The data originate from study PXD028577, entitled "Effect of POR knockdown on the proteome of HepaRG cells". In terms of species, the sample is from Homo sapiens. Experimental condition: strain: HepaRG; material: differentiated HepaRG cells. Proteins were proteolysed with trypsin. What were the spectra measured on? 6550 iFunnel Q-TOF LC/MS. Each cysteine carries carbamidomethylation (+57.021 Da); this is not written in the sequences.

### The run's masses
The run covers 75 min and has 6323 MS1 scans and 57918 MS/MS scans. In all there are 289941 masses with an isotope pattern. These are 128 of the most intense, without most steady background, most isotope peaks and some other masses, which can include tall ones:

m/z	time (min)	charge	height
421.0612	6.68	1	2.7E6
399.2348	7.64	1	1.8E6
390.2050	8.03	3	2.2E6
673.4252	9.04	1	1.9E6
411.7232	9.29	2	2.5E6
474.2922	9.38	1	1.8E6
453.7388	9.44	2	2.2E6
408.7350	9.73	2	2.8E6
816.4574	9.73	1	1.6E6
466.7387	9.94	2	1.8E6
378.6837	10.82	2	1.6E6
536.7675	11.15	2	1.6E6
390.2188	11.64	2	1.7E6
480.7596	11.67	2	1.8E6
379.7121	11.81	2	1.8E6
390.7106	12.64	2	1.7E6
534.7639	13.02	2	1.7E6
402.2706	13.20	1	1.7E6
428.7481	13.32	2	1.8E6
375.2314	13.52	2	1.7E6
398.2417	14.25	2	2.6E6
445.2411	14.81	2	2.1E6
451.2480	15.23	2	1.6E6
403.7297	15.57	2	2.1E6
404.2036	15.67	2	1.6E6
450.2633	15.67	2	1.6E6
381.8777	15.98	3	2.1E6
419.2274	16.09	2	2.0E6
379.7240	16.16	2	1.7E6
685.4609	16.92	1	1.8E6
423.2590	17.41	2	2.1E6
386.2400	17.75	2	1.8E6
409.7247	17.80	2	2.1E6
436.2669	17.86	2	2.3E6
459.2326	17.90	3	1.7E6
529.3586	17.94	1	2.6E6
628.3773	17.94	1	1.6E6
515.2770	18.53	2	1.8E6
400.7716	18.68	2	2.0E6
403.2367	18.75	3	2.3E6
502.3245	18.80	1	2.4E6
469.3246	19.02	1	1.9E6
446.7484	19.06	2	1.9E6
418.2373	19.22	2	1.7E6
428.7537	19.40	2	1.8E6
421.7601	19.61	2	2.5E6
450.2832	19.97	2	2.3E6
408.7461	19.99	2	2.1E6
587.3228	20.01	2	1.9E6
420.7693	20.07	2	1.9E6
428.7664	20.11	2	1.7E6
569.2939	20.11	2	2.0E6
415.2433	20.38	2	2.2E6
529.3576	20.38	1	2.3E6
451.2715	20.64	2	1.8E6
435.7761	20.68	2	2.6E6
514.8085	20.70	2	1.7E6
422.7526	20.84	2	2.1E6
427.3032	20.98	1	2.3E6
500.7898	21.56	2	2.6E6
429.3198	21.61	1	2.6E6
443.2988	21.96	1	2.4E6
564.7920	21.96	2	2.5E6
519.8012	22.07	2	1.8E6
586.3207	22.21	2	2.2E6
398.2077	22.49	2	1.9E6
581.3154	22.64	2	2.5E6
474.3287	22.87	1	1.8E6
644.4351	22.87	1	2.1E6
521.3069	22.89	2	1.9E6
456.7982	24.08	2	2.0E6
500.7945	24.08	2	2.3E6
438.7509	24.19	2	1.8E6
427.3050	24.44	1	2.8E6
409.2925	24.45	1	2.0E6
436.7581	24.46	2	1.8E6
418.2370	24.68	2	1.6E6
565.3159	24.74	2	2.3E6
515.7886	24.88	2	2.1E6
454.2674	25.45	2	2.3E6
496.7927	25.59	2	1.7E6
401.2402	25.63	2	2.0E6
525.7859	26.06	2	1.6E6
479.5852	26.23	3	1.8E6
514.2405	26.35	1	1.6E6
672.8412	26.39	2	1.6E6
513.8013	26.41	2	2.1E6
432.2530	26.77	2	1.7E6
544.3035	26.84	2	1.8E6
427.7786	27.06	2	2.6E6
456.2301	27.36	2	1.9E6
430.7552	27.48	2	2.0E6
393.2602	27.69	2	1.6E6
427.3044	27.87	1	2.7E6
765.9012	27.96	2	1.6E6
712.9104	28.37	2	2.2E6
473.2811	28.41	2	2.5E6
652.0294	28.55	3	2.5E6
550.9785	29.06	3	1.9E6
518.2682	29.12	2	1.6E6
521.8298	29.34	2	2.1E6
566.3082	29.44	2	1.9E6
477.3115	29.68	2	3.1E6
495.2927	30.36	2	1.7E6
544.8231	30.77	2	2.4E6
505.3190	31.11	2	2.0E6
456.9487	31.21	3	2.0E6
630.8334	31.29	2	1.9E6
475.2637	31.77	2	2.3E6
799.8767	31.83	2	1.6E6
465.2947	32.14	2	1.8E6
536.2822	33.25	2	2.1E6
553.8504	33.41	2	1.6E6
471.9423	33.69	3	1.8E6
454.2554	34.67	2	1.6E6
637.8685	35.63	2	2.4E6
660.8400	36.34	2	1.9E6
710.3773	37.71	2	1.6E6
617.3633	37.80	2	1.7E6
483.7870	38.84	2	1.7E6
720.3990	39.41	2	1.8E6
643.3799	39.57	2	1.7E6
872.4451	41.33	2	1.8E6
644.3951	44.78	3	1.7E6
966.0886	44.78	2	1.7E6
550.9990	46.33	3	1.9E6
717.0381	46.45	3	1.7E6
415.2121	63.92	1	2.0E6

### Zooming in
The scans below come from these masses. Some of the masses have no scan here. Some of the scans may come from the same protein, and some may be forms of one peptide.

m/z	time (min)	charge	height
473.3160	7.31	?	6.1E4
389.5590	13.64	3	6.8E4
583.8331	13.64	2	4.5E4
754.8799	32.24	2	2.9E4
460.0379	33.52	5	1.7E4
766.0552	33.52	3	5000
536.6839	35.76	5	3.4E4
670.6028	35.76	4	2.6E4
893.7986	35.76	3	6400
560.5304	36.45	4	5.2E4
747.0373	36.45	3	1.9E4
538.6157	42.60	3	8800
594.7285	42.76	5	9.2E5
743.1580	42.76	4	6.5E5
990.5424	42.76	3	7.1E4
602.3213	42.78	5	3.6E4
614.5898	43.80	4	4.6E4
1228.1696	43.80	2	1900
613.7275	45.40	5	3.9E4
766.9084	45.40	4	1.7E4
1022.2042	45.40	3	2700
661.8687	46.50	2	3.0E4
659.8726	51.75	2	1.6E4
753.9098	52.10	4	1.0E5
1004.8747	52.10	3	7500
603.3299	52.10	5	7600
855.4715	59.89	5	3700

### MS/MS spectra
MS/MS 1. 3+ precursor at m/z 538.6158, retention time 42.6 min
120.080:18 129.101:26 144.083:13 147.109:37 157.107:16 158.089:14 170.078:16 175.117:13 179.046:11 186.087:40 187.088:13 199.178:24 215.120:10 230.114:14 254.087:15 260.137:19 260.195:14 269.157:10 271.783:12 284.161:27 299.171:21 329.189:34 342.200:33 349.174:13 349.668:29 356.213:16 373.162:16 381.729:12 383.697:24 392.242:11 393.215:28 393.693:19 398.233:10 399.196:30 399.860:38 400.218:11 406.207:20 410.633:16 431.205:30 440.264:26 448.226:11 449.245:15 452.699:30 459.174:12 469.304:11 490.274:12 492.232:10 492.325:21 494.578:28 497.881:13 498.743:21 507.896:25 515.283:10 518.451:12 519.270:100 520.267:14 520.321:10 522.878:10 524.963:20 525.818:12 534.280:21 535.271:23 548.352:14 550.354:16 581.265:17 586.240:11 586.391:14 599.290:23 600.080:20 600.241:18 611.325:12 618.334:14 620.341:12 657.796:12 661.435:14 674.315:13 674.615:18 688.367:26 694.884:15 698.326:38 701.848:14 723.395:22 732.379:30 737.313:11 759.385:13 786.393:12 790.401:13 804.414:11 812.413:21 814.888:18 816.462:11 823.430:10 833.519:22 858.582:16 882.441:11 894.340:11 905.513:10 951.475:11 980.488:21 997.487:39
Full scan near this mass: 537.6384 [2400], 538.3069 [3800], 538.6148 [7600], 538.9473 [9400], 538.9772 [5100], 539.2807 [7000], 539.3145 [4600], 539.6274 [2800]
Sequence: VPEWWLANVACLR
Reliability: firm
Protein: Acyl-coenzyme A synthetase ACSM3, mitochondrial (ACSM3, Q53FZ2)
Labelled peaks: 175.117 is y1 | 448.226 is y3 | 519.270 is y4 | 260.137 is y4++ | 618.334 is y5 | 732.379 is y6 | 698.326 is b5 | 882.441 is b7 | 157.107 is y1-H2O | 158.089 is y1-NH3 | 431.205 is y3-NH3 | 786.393 is y7-NH3 | 393.693 is y7-NH3++

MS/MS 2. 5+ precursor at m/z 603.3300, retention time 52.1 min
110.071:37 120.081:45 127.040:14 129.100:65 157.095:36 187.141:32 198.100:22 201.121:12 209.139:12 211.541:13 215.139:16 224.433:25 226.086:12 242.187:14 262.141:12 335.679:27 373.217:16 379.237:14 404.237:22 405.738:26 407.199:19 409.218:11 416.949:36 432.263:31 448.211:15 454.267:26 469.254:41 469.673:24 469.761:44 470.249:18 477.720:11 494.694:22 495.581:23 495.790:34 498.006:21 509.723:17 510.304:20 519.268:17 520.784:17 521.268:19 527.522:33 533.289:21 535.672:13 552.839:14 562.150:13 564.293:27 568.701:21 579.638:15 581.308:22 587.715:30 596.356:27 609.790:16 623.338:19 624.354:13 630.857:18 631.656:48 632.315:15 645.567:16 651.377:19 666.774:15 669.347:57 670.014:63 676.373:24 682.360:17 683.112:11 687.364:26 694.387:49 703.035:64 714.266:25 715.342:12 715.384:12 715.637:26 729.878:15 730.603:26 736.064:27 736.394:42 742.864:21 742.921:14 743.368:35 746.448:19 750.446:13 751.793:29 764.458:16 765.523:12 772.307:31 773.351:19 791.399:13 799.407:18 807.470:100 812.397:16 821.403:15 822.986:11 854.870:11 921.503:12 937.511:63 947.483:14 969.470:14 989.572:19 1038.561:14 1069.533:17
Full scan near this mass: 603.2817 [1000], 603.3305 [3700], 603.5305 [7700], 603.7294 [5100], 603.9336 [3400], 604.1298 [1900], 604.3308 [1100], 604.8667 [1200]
Sequence: (carb)-LLSHSLLVTLASHLPSDFTPAVHASLDK
Reliability: good
Protein: Hemoglobin subunit alpha (HBA, P01966, Bos taurus) (or a close relative), a common contaminant
Labelled peaks: 262.141 is y2 | 533.289 is y5 | 335.679 is y6++ | 937.511 is y9 | 469.254 is y9++ | 1038.561 is y10 | 742.864 is y14++ | 495.581 is y14+++ | 799.407 is y15++ | 631.656 is y18+++ | 669.347 is y19+++ | 703.035 is y20+++ | 736.064 is y21+++ | 157.095 is b1 | 581.308 is b5 | 694.387 is b6 | 807.470 is b7 | 404.237 is b7++ | 596.356 is b11++ | 510.304 is b14+++ | 676.373 is b6-H2O | 989.572 is b9-H2O | 630.857 is b12-H2O++ | 129.100 is a1 | 242.187 is a2 | 409.218 is LASH internal | 110.071 is imm H | 120.081 is imm F | 736.394 is y21+++ M+1 | 743.368 is y14++ M+1

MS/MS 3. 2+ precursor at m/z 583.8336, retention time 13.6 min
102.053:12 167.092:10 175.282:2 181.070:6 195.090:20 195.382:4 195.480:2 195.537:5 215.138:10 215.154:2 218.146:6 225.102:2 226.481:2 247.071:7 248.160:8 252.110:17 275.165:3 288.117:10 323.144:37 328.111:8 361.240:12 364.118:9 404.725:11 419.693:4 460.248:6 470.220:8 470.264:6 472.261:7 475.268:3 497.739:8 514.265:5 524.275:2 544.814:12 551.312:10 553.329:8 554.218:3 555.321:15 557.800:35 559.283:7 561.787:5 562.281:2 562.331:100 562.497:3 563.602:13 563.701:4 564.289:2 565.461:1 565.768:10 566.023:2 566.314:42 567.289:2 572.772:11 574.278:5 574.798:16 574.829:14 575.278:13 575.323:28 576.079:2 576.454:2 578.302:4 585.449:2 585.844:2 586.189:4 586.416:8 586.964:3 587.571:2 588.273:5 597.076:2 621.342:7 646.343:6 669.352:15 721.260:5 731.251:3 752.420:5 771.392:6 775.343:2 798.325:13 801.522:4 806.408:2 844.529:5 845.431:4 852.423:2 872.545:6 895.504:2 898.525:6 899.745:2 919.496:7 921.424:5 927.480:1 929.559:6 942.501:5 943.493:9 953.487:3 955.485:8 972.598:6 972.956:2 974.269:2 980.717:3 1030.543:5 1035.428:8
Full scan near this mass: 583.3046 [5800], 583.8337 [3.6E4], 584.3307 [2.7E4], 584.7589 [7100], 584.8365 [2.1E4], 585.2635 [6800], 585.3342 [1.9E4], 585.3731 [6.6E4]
Sequence: GHGAKVAAALTK(carb)
Reliability: tentative
Lower-ranked matches: GHGAK(carb)VAAALTK - speculative
The site of the modification is ambiguous.
Protein: Hemoglobin subunit alpha (HBA, P01966, Bos taurus) (or a close relative), a common contaminant
Labelled peaks for the first candidate: 844.529 is y8 | 972.598 is y10 | 555.321 is y11++ | 195.090 is b2 | 252.110 is b3 | 323.144 is b4 | 621.342 is b7 | 898.525 is y9-NH3 | 167.092 is a2 | 574.829 is p-H2O++ | 575.323 is p-NH3++

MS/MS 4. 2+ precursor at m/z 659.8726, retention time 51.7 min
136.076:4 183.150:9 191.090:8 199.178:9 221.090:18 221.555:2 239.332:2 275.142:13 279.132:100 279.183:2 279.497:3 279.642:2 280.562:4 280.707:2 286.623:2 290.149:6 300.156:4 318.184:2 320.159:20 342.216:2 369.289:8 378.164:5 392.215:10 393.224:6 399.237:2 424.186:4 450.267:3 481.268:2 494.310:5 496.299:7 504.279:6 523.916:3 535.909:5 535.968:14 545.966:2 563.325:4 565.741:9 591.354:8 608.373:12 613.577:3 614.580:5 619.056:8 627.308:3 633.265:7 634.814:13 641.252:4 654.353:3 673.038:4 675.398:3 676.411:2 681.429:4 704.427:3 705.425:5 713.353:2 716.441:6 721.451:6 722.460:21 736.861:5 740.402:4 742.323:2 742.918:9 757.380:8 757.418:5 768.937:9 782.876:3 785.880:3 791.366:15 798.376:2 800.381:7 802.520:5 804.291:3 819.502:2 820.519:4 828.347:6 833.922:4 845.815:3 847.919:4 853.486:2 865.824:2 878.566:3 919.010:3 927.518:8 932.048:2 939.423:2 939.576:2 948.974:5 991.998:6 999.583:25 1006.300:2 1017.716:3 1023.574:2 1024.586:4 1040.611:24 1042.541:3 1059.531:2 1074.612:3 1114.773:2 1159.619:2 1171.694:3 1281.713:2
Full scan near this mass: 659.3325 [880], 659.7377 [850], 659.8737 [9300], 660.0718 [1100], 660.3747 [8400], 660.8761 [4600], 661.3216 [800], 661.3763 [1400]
Sequence: GYVPNLLGIIPY
Reliability: firm
Protein: Mitochondrial adenyl nucleotide antiporter SLC25A24 (SLC25A24, Q6NUK1)
Labelled peaks: 279.132 is y2 | 392.215 is y3 | 675.398 is y6 | 999.583 is y9 | 221.090 is b2 | 320.159 is b3 | 757.418 is b7 | 927.518 is b9 | 1040.611 is b10 | 627.308 is b6-NH3 | 740.402 is b7-NH3 | 1023.574 is b10-NH3 | 608.373 is PNLLGI internal | 136.076 is imm Y

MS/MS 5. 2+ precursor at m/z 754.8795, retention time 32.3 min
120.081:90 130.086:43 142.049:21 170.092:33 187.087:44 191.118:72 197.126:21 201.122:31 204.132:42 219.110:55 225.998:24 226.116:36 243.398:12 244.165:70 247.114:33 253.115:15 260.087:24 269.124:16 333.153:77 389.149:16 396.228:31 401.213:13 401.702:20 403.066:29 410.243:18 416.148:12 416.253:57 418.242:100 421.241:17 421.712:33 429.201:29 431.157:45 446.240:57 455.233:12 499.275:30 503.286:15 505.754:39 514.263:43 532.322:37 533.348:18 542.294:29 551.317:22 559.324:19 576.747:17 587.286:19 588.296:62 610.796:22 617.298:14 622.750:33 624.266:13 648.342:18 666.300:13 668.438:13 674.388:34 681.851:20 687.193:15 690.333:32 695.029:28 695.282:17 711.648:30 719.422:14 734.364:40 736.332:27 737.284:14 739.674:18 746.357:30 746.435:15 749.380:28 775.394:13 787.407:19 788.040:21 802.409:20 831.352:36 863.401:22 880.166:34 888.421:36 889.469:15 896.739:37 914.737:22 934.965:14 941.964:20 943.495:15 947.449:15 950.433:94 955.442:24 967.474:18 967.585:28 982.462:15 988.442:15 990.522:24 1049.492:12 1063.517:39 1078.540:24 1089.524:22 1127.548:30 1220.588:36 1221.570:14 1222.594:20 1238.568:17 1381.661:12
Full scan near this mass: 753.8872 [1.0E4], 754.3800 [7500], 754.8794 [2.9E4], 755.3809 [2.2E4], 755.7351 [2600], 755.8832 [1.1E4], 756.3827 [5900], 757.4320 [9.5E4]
Sequence: FANILSEACSLQR
Reliability: firm
Protein: Acyl-coenzyme A synthetase ACSM3, mitochondrial (ACSM3, Q53FZ2)
Labelled peaks: 503.286 is y4 | 734.364 is y6 | 863.401 is y7 | 950.433 is y8 | 1063.517 is y9 | 219.110 is b2 | 333.153 is b3 | 446.240 is b4 | 559.324 is b5 | 775.394 is b7 | 542.294 is b5-NH3 | 988.442 is b9-H2O | 191.118 is a2 | 418.242 is a4 | 746.357 is p-NH3++ | 120.081 is imm F

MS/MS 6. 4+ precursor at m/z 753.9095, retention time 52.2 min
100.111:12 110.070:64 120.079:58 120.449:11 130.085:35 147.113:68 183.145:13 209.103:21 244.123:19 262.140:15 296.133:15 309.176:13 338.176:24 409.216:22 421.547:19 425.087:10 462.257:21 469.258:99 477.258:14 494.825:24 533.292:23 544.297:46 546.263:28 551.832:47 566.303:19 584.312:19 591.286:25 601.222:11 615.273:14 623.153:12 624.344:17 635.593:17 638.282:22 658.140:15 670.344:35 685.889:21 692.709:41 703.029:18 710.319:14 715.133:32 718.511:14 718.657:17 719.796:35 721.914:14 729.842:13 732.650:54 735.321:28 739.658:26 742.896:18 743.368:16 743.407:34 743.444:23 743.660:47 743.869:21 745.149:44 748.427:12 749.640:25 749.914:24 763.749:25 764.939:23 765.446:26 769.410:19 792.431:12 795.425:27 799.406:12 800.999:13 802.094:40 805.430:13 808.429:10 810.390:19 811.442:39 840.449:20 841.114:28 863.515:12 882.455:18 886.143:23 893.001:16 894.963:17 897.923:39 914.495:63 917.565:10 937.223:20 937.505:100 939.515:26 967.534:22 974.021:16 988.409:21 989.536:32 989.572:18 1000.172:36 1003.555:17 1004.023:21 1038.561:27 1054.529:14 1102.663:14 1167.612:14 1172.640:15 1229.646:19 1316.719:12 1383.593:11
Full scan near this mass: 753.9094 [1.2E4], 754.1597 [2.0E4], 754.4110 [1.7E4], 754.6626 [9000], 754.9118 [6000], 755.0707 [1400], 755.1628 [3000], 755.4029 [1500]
Same neutral mass as scan 2, at another charge and at about the same time. The peaks in common include scan 2's y2, y5, y9, y9++, y10, y15++ and y20+++.
Sequence: (carb)-LLSHSLLVTLASHLPSDFTPAVHASLDK
Reliability: fair
Protein: Hemoglobin subunit alpha (HBA, P01966, Bos taurus) (or a close relative), a common contaminant, if the peptide is right
Labelled peaks: 147.113 is y1 | 262.140 is y2 | 462.257 is y4 | 533.292 is y5 | 670.344 is y6 | 769.410 is y7 | 840.449 is y8 | 937.505 is y9 | 469.258 is y9++ | 1038.561 is y10 | 799.406 is y15++ | 703.029 is y20+++ | 811.442 is y23+++ | 886.143 is y25+++ | 764.939 is b14++ | 914.495 is b17++ | 692.709 is b19+++ | 130.085 is y1-NH3 | 1167.612 is y11-H2O | 584.312 is y11-H2O++ | 989.572 is b9-H2O | 1102.663 is b10-H2O | 551.832 is b10-H2O++ | 749.640 is p-NH3++++ | 296.133 is ASH internal | 409.216 is LASH internal | 110.070 is imm H | 120.079 is imm F | 765.446 is b14++ M+1

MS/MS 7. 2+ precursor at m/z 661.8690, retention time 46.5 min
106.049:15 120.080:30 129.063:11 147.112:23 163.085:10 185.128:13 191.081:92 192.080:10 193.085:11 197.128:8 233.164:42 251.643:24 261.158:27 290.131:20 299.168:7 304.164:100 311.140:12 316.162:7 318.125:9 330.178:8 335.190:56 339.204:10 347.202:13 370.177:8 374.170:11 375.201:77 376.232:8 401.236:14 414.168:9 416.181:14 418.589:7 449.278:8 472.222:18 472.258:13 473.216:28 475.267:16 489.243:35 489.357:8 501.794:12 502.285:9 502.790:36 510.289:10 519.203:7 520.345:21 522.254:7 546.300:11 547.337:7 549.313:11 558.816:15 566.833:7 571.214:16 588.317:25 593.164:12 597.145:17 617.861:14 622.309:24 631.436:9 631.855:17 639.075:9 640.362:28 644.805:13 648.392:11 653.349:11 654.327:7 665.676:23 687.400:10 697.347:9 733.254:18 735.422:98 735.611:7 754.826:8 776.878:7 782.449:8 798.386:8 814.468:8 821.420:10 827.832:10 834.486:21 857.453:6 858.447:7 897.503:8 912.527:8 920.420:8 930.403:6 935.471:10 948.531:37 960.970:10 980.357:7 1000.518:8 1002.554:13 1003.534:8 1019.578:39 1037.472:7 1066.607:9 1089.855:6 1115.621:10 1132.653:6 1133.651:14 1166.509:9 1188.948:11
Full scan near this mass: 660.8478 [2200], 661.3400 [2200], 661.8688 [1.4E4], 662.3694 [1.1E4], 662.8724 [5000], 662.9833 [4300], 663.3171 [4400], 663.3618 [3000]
Sequence: (carb)-FLANVSTVLTSK
Reliability: good
Protein: Hemoglobin subunit alpha (HBA, P01966, Bos taurus) (or a close relative), a common contaminant
Labelled peaks: 147.112 is y1 | 335.190 is y3 | 547.337 is y5 | 648.392 is y6 | 735.422 is y7 | 834.486 is y8 | 948.531 is y9 | 1019.578 is y10 | 510.289 is y10++ | 1132.653 is y11 | 566.833 is y11++ | 191.081 is b1 | 304.164 is b2 | 375.201 is b3 | 489.243 is b4 | 588.317 is b5 | 1002.554 is y10-NH3 | 1115.621 is y11-NH3 | 472.222 is b4-NH3 | 857.453 is b8-H2O | 163.085 is a1 | 347.202 is a3 | 653.349 is p-NH3++ | 185.128 is LA internal | 299.168 is LAN internal | 401.236 is STVL internal | 120.080 is imm F

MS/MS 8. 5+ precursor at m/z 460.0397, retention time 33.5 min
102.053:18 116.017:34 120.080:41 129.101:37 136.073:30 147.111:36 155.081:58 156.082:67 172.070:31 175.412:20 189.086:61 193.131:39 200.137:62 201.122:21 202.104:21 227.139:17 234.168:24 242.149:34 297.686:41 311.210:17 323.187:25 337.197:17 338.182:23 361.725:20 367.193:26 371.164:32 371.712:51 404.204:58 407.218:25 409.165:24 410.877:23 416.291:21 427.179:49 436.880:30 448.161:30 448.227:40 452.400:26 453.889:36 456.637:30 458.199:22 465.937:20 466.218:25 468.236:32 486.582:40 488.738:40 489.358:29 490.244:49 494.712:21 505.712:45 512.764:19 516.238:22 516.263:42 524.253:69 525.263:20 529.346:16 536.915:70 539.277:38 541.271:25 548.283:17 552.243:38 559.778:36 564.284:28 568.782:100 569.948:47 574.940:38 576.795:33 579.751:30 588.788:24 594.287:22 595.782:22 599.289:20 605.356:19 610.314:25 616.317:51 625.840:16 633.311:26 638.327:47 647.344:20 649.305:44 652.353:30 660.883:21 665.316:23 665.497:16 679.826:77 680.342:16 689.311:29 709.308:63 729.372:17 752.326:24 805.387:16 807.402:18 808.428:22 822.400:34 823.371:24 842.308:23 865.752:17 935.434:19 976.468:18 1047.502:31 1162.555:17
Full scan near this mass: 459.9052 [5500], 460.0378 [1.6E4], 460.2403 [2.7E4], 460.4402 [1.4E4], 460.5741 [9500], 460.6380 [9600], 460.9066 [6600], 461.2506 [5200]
Sequence: VEHLDDLPGALSELSDLHAHK
Reliability: good
Protein: Hemoglobin subunit alpha (HBA, P01966, Bos taurus) (or a close relative), a common contaminant
Labelled peaks: 147.111 is y1 | 807.402 is y7 | 404.204 is y7++ | 525.263 is y9++ | 568.782 is y10++ | 594.287 is b5 | 709.308 is b6 | 822.400 is b7 | 976.468 is b9 | 488.738 is b9++ | 1047.502 is b10 | 524.253 is b10++ | 129.101 is y1-H2O | 337.197 is y3-H2O | 516.263 is y9-H2O++ | 559.778 is y10-H2O++ | 616.317 is y11-H2O++ | 680.342 is y13-H2O++ | 729.372 is y14-NH3++ | 679.826 is b13-H2O++ | 201.122 is a2 | 338.182 is a3 | 242.149 is GAL internal | 102.053 is imm E

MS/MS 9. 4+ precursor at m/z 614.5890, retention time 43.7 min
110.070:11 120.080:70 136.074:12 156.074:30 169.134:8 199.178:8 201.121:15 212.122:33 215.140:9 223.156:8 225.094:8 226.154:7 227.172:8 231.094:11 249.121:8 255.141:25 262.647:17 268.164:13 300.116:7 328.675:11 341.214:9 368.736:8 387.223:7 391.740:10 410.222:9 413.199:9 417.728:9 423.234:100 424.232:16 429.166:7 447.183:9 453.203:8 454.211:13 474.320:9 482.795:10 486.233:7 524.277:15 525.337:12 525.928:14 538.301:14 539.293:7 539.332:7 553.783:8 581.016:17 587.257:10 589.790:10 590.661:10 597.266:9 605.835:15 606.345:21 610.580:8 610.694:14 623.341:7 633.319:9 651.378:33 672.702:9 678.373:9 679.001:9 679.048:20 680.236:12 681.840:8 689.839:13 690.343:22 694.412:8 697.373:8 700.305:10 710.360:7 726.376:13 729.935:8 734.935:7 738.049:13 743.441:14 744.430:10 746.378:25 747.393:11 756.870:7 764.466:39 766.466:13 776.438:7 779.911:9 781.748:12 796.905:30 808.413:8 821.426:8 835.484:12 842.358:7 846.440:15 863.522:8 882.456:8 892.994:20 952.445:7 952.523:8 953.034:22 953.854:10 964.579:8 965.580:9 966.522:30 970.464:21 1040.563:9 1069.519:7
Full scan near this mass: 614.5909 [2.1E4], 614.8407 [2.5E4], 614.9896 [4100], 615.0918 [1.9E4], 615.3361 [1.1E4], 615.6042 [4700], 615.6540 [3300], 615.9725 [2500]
Sequence: LLSHSLLVTLASHLPSDFTPAVH
Reliability: firm
Protein: Hemoglobin subunit alpha (HBA, P01966, Bos taurus) (or a close relative), a common contaminant
Labelled peaks: 156.074 is y1 | 255.141 is y2 | 423.234 is y4 | 212.122 is y4++ | 524.277 is y5 | 262.647 is y5++ | 970.464 is y9 | 689.839 is y13++ | 746.378 is y14++ | 796.905 is y15++ | 846.440 is y16++ | 227.172 is b2 | 538.301 is b5 | 651.378 is b6 | 764.466 is b7 | 863.522 is b8 | 964.579 is b9 | 482.795 is b9++ | 539.332 is b10++ | 743.441 is b14++ | 835.484 is b16++ | 892.994 is b17++ | 966.522 is b18++ | 678.373 is b19+++ | 952.445 is y9-H2O | 199.178 is a2 | 201.121 is LS internal | 215.140 is TL internal | 249.121 is FT internal | 268.164 is PAV internal | 300.116 is PSD internal | 413.199 is LPSD internal | 447.183 is PSDF internal | 110.070 is imm H | 120.080 is imm F | 690.343 is y13++ M+1 | 965.580 is b9 M+1

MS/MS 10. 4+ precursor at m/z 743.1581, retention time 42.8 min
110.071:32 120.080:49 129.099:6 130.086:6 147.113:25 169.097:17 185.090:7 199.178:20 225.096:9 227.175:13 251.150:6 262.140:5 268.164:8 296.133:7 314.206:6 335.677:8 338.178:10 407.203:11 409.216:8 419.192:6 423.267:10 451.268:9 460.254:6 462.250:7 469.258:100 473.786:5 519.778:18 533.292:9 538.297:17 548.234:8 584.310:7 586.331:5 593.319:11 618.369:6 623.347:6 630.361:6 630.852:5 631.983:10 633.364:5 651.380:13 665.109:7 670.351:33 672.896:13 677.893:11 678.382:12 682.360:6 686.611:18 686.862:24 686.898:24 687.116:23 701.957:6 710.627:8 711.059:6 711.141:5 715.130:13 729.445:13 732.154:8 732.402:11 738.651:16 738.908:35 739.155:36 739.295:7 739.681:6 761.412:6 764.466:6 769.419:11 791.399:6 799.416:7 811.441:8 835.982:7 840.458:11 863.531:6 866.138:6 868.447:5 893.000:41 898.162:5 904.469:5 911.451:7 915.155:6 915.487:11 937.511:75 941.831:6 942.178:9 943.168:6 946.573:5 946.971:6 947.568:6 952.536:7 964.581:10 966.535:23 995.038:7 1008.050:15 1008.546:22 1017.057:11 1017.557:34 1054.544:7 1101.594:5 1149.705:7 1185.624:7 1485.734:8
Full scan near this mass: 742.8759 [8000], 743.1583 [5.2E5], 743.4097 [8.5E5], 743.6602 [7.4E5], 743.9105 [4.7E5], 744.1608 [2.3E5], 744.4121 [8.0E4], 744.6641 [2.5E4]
Against scan 2, the neutral mass is about 43.01 Da lighter. The peaks in common include that scan's y2, y5, y6++, y9, y9++ and y15++. Moved by the same mass: that scan's b5 to 538.297, b6 to 651.380, b7 to 764.466.
Sequence: LLSHSLLVTLASHLPSDFTPAVHASLDK
Reliability: firm
Protein: Hemoglobin subunit alpha (HBA, P01966, Bos taurus) (or a close relative), a common contaminant
Labelled peaks: 147.113 is y1 | 262.140 is y2 | 462.250 is y4 | 533.292 is y5 | 670.351 is y6 | 335.677 is y6++ | 769.419 is y7 | 840.458 is y8 | 937.511 is y9 | 469.258 is y9++ | 519.778 is y10++ | 1185.624 is y11 | 593.319 is y11++ | 799.416 is y15++ | 911.451 is y17++ | 946.971 is y18++ | 811.441 is y23+++ | 915.155 is y26+++ | 686.611 is y26++++ | 227.175 is b2 | 314.206 is b3 | 451.268 is b4 | 538.297 is b5 | 651.380 is b6 | 764.466 is b7 | 863.531 is b8 | 964.581 is b9 | 618.369 is b12++ | 686.898 is b13++ | 893.000 is b17++ | 966.535 is b18++ | 1017.057 is b19++ | 678.382 is b19+++ | 941.831 is b27+++ | 130.086 is y1-NH3 | 460.254 is y9-H2O++ | 584.310 is y11-H2O++ | 633.364 is b6-H2O | 423.267 is b8-H2O++ | 946.573 is b9-H2O | 473.786 is b9-H2O++ | 677.893 is b13-H2O++ | 1008.050 is b19-H2O++ | 199.178 is a2 | 738.651 is p-H2O++++ | 738.908 is p-NH3++++ | 169.097 is PA internal | 185.090 is PS internal | 225.096 is SH internal | 251.150 is HL internal | 268.164 is PAV internal | 296.133 is ASH internal | 409.216 is LASH internal | 548.234 is PSDFT internal | 110.071 is imm H | 120.080 is imm F | 686.862 is y26++++ M+1 | 687.116 is y26++++ M+2 | 739.155 is p-NH3++++ M+1 | 915.487 is y26+++ M+1 | 947.568 is b9-H2O M+1 | 1008.546 is b19-H2O++ M+1

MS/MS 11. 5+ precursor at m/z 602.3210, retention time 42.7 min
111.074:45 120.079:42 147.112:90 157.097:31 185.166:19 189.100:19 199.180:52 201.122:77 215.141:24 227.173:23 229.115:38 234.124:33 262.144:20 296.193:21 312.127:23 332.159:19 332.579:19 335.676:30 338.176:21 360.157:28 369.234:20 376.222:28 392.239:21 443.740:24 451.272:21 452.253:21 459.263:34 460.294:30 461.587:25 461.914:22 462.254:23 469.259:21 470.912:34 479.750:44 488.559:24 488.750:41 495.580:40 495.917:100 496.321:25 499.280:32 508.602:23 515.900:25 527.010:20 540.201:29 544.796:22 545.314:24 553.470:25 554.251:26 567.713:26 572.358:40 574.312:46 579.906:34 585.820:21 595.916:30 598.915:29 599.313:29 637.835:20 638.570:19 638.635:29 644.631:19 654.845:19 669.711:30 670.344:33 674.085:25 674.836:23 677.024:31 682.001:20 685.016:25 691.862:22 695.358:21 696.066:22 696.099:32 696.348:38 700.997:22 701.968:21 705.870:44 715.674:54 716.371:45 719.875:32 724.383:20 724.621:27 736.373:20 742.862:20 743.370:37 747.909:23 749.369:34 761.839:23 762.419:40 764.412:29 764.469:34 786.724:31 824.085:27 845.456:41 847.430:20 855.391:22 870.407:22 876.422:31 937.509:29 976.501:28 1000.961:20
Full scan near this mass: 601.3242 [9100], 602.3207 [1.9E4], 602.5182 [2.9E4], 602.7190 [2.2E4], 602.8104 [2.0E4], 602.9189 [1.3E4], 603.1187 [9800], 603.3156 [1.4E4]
Sequence: not identified

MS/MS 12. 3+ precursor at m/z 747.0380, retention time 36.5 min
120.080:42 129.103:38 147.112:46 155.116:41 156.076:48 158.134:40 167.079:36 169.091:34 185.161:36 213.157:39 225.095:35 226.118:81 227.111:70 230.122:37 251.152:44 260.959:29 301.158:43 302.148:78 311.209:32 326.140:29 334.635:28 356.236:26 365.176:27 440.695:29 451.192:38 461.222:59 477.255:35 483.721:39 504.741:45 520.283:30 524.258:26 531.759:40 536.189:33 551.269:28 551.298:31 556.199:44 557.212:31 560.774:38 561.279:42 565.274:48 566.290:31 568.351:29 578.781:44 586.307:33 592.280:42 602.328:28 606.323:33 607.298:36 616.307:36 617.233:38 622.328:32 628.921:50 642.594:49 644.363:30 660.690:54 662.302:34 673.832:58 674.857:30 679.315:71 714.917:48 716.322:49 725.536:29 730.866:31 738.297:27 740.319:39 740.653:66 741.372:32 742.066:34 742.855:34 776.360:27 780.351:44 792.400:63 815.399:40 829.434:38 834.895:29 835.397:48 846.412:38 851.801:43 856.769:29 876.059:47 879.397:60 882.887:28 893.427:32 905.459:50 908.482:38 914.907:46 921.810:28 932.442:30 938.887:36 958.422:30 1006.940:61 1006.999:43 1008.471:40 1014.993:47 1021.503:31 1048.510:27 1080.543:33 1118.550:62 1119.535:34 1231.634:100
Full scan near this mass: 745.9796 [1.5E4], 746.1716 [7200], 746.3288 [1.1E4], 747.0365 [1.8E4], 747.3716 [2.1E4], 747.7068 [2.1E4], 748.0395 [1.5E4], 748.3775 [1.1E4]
Sequence: AVEHLDDLPGALSELSDLHAH
Reliability: firm
Protein: Hemoglobin subunit alpha (HBA, P01966, Bos taurus) (or a close relative), a common contaminant
Labelled peaks: 156.076 is y1 | 227.111 is y2 | 477.255 is y4 | 592.280 is y5 | 679.315 is y6 | 792.400 is y7 | 461.222 is y8++ | 1008.471 is y9 | 504.741 is y9++ | 561.279 is y10++ | 673.832 is y13++ | 780.351 is b7 | 893.427 is b8 | 524.258 is b10++ | 1118.550 is b11 | 1231.634 is b12 | 1006.999 is b19++ | 616.307 is y12-H2O++ | 815.399 is b16-H2O++ | 741.372 is p-NH3+++ | 226.118 is PGA internal

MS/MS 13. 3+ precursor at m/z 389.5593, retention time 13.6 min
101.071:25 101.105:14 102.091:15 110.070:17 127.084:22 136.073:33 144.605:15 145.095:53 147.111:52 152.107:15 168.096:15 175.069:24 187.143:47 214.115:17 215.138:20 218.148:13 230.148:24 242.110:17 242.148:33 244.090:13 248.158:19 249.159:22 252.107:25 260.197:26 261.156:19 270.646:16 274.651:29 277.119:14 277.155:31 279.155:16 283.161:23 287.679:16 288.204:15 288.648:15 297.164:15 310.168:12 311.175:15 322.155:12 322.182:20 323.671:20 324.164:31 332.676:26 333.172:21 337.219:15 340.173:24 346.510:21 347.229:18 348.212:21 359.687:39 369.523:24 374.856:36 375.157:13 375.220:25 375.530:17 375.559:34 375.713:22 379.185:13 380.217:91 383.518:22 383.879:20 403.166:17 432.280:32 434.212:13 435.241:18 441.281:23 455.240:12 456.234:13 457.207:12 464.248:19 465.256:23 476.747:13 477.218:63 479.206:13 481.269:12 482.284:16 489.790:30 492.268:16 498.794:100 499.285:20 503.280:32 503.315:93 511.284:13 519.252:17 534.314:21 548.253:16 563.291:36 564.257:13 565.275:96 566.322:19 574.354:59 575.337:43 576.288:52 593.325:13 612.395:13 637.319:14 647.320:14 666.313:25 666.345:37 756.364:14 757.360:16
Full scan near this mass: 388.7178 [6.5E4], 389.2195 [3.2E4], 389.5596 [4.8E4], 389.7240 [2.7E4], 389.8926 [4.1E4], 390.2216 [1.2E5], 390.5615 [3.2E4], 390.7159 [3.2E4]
Sequence: GHGAK(carb)VAAALTK
Reliability: fair
Lower-ranked matches: (carb)-GHGAKVAAALTK - speculative
The site of the modification is ambiguous.
Protein: Hemoglobin subunit alpha (HBA, P01966, Bos taurus) (or a close relative), a common contaminant
Labelled peaks for the first candidate: 147.111 is y1 | 248.158 is y2 | 432.280 is y4 | 503.315 is y5 | 574.354 is y6 | 287.679 is y6++ | 337.219 is y7++ | 252.107 is b3 | 297.164 is b6++ | 332.676 is b7++ | 230.148 is y2-H2O | 477.218 is b5-NH3 | 576.288 is b6-NH3 | 288.648 is b6-NH3++ | 647.320 is b7-NH3 | 323.671 is b7-H2O++ | 324.164 is b7-NH3++ | 359.687 is b8-NH3++ | 383.879 is p-NH3+++ | 214.115 is AAA internal | 242.148 is VAA internal | 101.105 is imm K | 110.070 is imm H

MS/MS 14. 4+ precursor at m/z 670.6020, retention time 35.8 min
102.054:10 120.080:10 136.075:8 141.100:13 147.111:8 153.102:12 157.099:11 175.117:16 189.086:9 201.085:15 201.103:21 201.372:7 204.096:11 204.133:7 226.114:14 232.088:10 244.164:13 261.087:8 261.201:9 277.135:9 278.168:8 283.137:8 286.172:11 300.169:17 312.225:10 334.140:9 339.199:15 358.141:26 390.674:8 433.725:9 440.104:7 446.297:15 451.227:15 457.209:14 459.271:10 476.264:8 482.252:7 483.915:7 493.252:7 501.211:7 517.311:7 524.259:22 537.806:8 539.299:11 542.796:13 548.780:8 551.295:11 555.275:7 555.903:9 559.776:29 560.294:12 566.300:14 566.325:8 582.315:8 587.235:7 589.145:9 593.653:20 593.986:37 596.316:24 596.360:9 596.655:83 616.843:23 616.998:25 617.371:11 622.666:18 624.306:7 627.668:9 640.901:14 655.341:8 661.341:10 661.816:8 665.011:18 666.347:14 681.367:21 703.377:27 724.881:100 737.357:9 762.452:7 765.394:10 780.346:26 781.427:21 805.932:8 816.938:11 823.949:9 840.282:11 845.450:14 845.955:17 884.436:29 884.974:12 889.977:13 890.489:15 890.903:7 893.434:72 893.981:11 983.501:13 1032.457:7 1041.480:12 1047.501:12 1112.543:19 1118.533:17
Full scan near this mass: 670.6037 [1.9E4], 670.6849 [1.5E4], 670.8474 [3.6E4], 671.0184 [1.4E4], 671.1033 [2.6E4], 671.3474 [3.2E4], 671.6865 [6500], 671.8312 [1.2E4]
Relative to scan 12, the neutral mass is about 440.29 Da heavier. Recurring here: scan 12's b7, b8, b10++ and b11. Shifted by that mass, divided by the ion's charge: that scan's y1 to 596.360 (y4 here), y8++ to 681.367 (y11++ here), y9++ to 724.881 (y12++ here), y10++ to 781.427 (y13++ here), y13++ to 893.981 (y16++ here).
Sequence: AVEHLDDLPGALSELSDLHAHK(carb)LR
Reliability: good
Protein: Hemoglobin subunit alpha (HBA, P01966, Bos taurus) (or a close relative), a common contaminant
Labelled peaks: 175.117 is y1 | 596.360 is y4 | 459.271 is y7++ | 560.294 is y9++ | 616.843 is y10++ | 681.367 is y11++ | 724.881 is y12++ | 781.427 is y13++ | 816.938 is y14++ | 845.450 is y15++ | 893.981 is y16++ | 596.316 is y16+++ | 780.346 is b7 | 390.674 is b7++ | 893.434 is b8 | 1047.501 is b10 | 524.259 is b10++ | 1118.533 is b11 | 559.776 is b11++ | 551.295 is y9-H2O++ | 884.974 is y16-H2O++ | 153.102 is b2-H2O | 666.347 is p-NH3++++ | 339.199 is LPGA internal | 555.275 is PGALSE internal | 102.054 is imm E | 845.955 is y15++ M+1

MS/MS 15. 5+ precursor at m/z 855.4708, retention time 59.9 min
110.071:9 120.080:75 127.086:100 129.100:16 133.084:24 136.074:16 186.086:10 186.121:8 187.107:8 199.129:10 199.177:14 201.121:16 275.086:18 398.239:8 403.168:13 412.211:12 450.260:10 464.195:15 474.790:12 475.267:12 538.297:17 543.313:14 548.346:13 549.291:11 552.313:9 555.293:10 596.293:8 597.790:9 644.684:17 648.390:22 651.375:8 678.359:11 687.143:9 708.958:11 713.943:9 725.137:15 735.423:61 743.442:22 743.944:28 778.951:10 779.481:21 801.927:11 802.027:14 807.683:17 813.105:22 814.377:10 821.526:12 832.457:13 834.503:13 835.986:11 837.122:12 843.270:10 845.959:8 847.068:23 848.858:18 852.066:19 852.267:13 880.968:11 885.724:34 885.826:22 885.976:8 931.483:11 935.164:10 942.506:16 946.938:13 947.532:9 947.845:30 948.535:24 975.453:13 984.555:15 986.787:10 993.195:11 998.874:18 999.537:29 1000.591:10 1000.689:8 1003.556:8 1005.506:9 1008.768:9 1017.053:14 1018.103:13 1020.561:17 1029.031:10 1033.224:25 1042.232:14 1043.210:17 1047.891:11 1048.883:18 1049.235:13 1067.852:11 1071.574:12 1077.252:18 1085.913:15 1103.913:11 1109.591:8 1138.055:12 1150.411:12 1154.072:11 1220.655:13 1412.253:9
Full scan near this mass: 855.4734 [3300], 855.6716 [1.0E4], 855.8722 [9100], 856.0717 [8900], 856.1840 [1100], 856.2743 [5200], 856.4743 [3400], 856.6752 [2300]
Sequence: LLSHSLLVTLASHLPSDFTPAVHASLDK(carb)FLANVSTVLTSK
Reliability: speculative
Protein: Hemoglobin subunit alpha (HBA, P01966, Bos taurus) (or a close relative), a common contaminant, if the peptide is right
Labelled peaks: 648.390 is y6 | 735.423 is y7 | 948.535 is y9 | 1103.913 is y31+++ | 538.297 is b5 | 651.375 is b6 | 743.442 is b14++ | 644.684 is b18+++ | 1017.053 is b19++ | 813.105 is b23+++ | 1412.253 is b27++ | 998.874 is b28+++ | 1047.891 is b29+++ | 199.177 is a2 | 852.066 is p-NH3^5 | 398.239 is LANV internal | 110.071 is imm H | 120.080 is imm F | 743.944 is b14++ M+1 | 852.267 is p-NH3^5 M+1

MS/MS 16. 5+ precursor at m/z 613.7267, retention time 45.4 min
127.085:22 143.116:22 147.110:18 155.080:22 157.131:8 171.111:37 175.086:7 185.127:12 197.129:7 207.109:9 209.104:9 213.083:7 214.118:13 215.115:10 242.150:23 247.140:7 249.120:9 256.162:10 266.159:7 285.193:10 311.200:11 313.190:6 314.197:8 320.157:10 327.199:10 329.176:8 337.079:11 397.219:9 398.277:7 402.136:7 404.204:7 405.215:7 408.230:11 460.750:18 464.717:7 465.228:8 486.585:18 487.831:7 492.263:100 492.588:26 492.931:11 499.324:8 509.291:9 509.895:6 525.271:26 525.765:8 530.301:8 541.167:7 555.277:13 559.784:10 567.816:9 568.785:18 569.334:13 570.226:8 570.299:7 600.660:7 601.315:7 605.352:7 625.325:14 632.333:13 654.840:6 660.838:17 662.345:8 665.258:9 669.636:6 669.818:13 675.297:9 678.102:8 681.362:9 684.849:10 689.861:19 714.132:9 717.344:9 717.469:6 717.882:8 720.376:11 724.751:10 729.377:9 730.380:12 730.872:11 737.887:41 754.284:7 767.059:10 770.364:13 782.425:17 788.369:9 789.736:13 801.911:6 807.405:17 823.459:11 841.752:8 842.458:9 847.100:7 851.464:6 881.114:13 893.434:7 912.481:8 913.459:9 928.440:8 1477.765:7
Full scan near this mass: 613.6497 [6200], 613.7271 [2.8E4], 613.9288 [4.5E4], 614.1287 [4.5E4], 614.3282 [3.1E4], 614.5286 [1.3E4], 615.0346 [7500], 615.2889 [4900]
Relative to scan 8, this peptide measures about 768.43 Da heavier. The peaks in common include that scan's y7, y7++, y9++ and y10++. Shifted by that mass: scan 8's b6 to 1477.765 (b14 here).
Sequence: VAAALTK(carb)AVEHLDDLPGALSELSDLHAHK
Reliability: good
Protein: Hemoglobin subunit alpha (HBA, P01966, Bos taurus) (or a close relative), a common contaminant
Labelled peaks: 492.263 is y4 | 605.352 is y5 | 720.376 is y6 | 807.405 is y7 | 404.204 is y7++ | 460.750 is y8++ | 525.271 is y9++ | 568.785 is y10++ | 625.325 is y11++ | 660.838 is y12++ | 737.887 is y14++ | 789.736 is y22+++ | 171.111 is b2 | 242.150 is b3 | 313.190 is b4 | 567.816 is b11++ | 1477.765 is b14 | 782.425 is b23+++ | 266.159 is y2-H2O | 559.784 is y10-H2O++ | 729.377 is y14-NH3++ | 730.380 is b14-H2O++ | 730.872 is b14-NH3++ | 143.116 is a2 | 285.193 is a4 | 214.118 is AAA internal | 256.162 is AAL internal | 327.199 is AAAL internal | 555.277 is PGALSE internal

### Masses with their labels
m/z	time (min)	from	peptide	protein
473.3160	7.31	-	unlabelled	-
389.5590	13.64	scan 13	GHGAK(carb)VAAALTK (site uncertain)	HBA of Bos taurus (or a close relative), a contaminant
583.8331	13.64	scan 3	GHGAKVAAALTK(carb) (site uncertain)	HBA of Bos taurus (or a close relative), a contaminant
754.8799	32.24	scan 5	FANILSEACSLQR	ACSM3
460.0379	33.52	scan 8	VEHLDDLPGALSELSDLHAHK	HBA of Bos taurus (or a close relative), a contaminant
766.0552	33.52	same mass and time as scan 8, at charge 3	VEHLDDLPGALSELSDLHAHK	HBA of Bos taurus (or a close relative), a contaminant
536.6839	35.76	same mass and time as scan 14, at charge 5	AVEHLDDLPGALSELSDLHAHK(carb)LR	HBA of Bos taurus (or a close relative), a contaminant
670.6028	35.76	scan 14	AVEHLDDLPGALSELSDLHAHK(carb)LR	HBA of Bos taurus (or a close relative), a contaminant
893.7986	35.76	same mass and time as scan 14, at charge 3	AVEHLDDLPGALSELSDLHAHK(carb)LR	HBA of Bos taurus (or a close relative), a contaminant
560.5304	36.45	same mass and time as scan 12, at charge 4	AVEHLDDLPGALSELSDLHAH	HBA of Bos taurus (or a close relative), a contaminant
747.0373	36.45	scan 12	AVEHLDDLPGALSELSDLHAH	HBA of Bos taurus (or a close relative), a contaminant
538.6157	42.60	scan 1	VPEWWLANVACLR	ACSM3
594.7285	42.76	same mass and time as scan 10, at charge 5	LLSHSLLVTLASHLPSDFTPAVHASLDK	HBA of Bos taurus (or a close relative), a contaminant
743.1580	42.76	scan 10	LLSHSLLVTLASHLPSDFTPAVHASLDK	HBA of Bos taurus (or a close relative), a contaminant
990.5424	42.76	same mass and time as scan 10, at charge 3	LLSHSLLVTLASHLPSDFTPAVHASLDK	HBA of Bos taurus (or a close relative), a contaminant
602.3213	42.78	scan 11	unlabelled	-
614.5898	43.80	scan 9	LLSHSLLVTLASHLPSDFTPAVH	HBA of Bos taurus (or a close relative), a contaminant
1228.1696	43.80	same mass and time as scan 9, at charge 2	LLSHSLLVTLASHLPSDFTPAVH	HBA of Bos taurus (or a close relative), a contaminant
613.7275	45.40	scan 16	VAAALTK(carb)AVEHLDDLPGALSELSDLHAHK	HBA of Bos taurus (or a close relative), a contaminant
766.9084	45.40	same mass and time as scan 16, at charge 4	VAAALTK(carb)AVEHLDDLPGALSELSDLHAHK	HBA of Bos taurus (or a close relative), a contaminant
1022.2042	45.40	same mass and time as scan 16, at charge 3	VAAALTK(carb)AVEHLDDLPGALSELSDLHAHK	HBA of Bos taurus (or a close relative), a contaminant
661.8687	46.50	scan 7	(carb)-FLANVSTVLTSK	HBA of Bos taurus (or a close relative), a contaminant
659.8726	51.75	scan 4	GYVPNLLGIIPY	SLC25A24
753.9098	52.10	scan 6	(carb)-LLSHSLLVTLASHLPSDFTPAVHASLDK (uncertain)	HBA of Bos taurus (or a close relative), a contaminant, if the peptide is right
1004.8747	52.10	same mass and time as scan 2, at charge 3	(carb)-LLSHSLLVTLASHLPSDFTPAVHASLDK	HBA of Bos taurus (or a close relative), a contaminant
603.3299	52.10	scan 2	(carb)-LLSHSLLVTLASHLPSDFTPAVHASLDK	HBA of Bos taurus (or a close relative), a contaminant
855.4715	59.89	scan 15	LLSHSLLVTLASHLPSDFTPAVHASLDK(carb)FLANVSTVLTSK (only a guess)	HBA of Bos taurus (or a close relative), a contaminant, if the peptide is right

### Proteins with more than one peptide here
- Scans 1 and 5: 2 peptides of Acyl-coenzyme A synthetase ACSM3, mitochondrial (ACSM3, Q53FZ2). These scans cover residues 107-119 and 130-142 of its 586 residues.
- Scans 2, 3, 7, 8, 9, 10, 12, 13, 14 and 16: 8 peptides of Hemoglobin subunit alpha (HBA, P01966, Bos taurus), a common contaminant. These scans cover residues 58-93 and 101-140 of its 142 residues. Scans 6 and 15 may belong here too.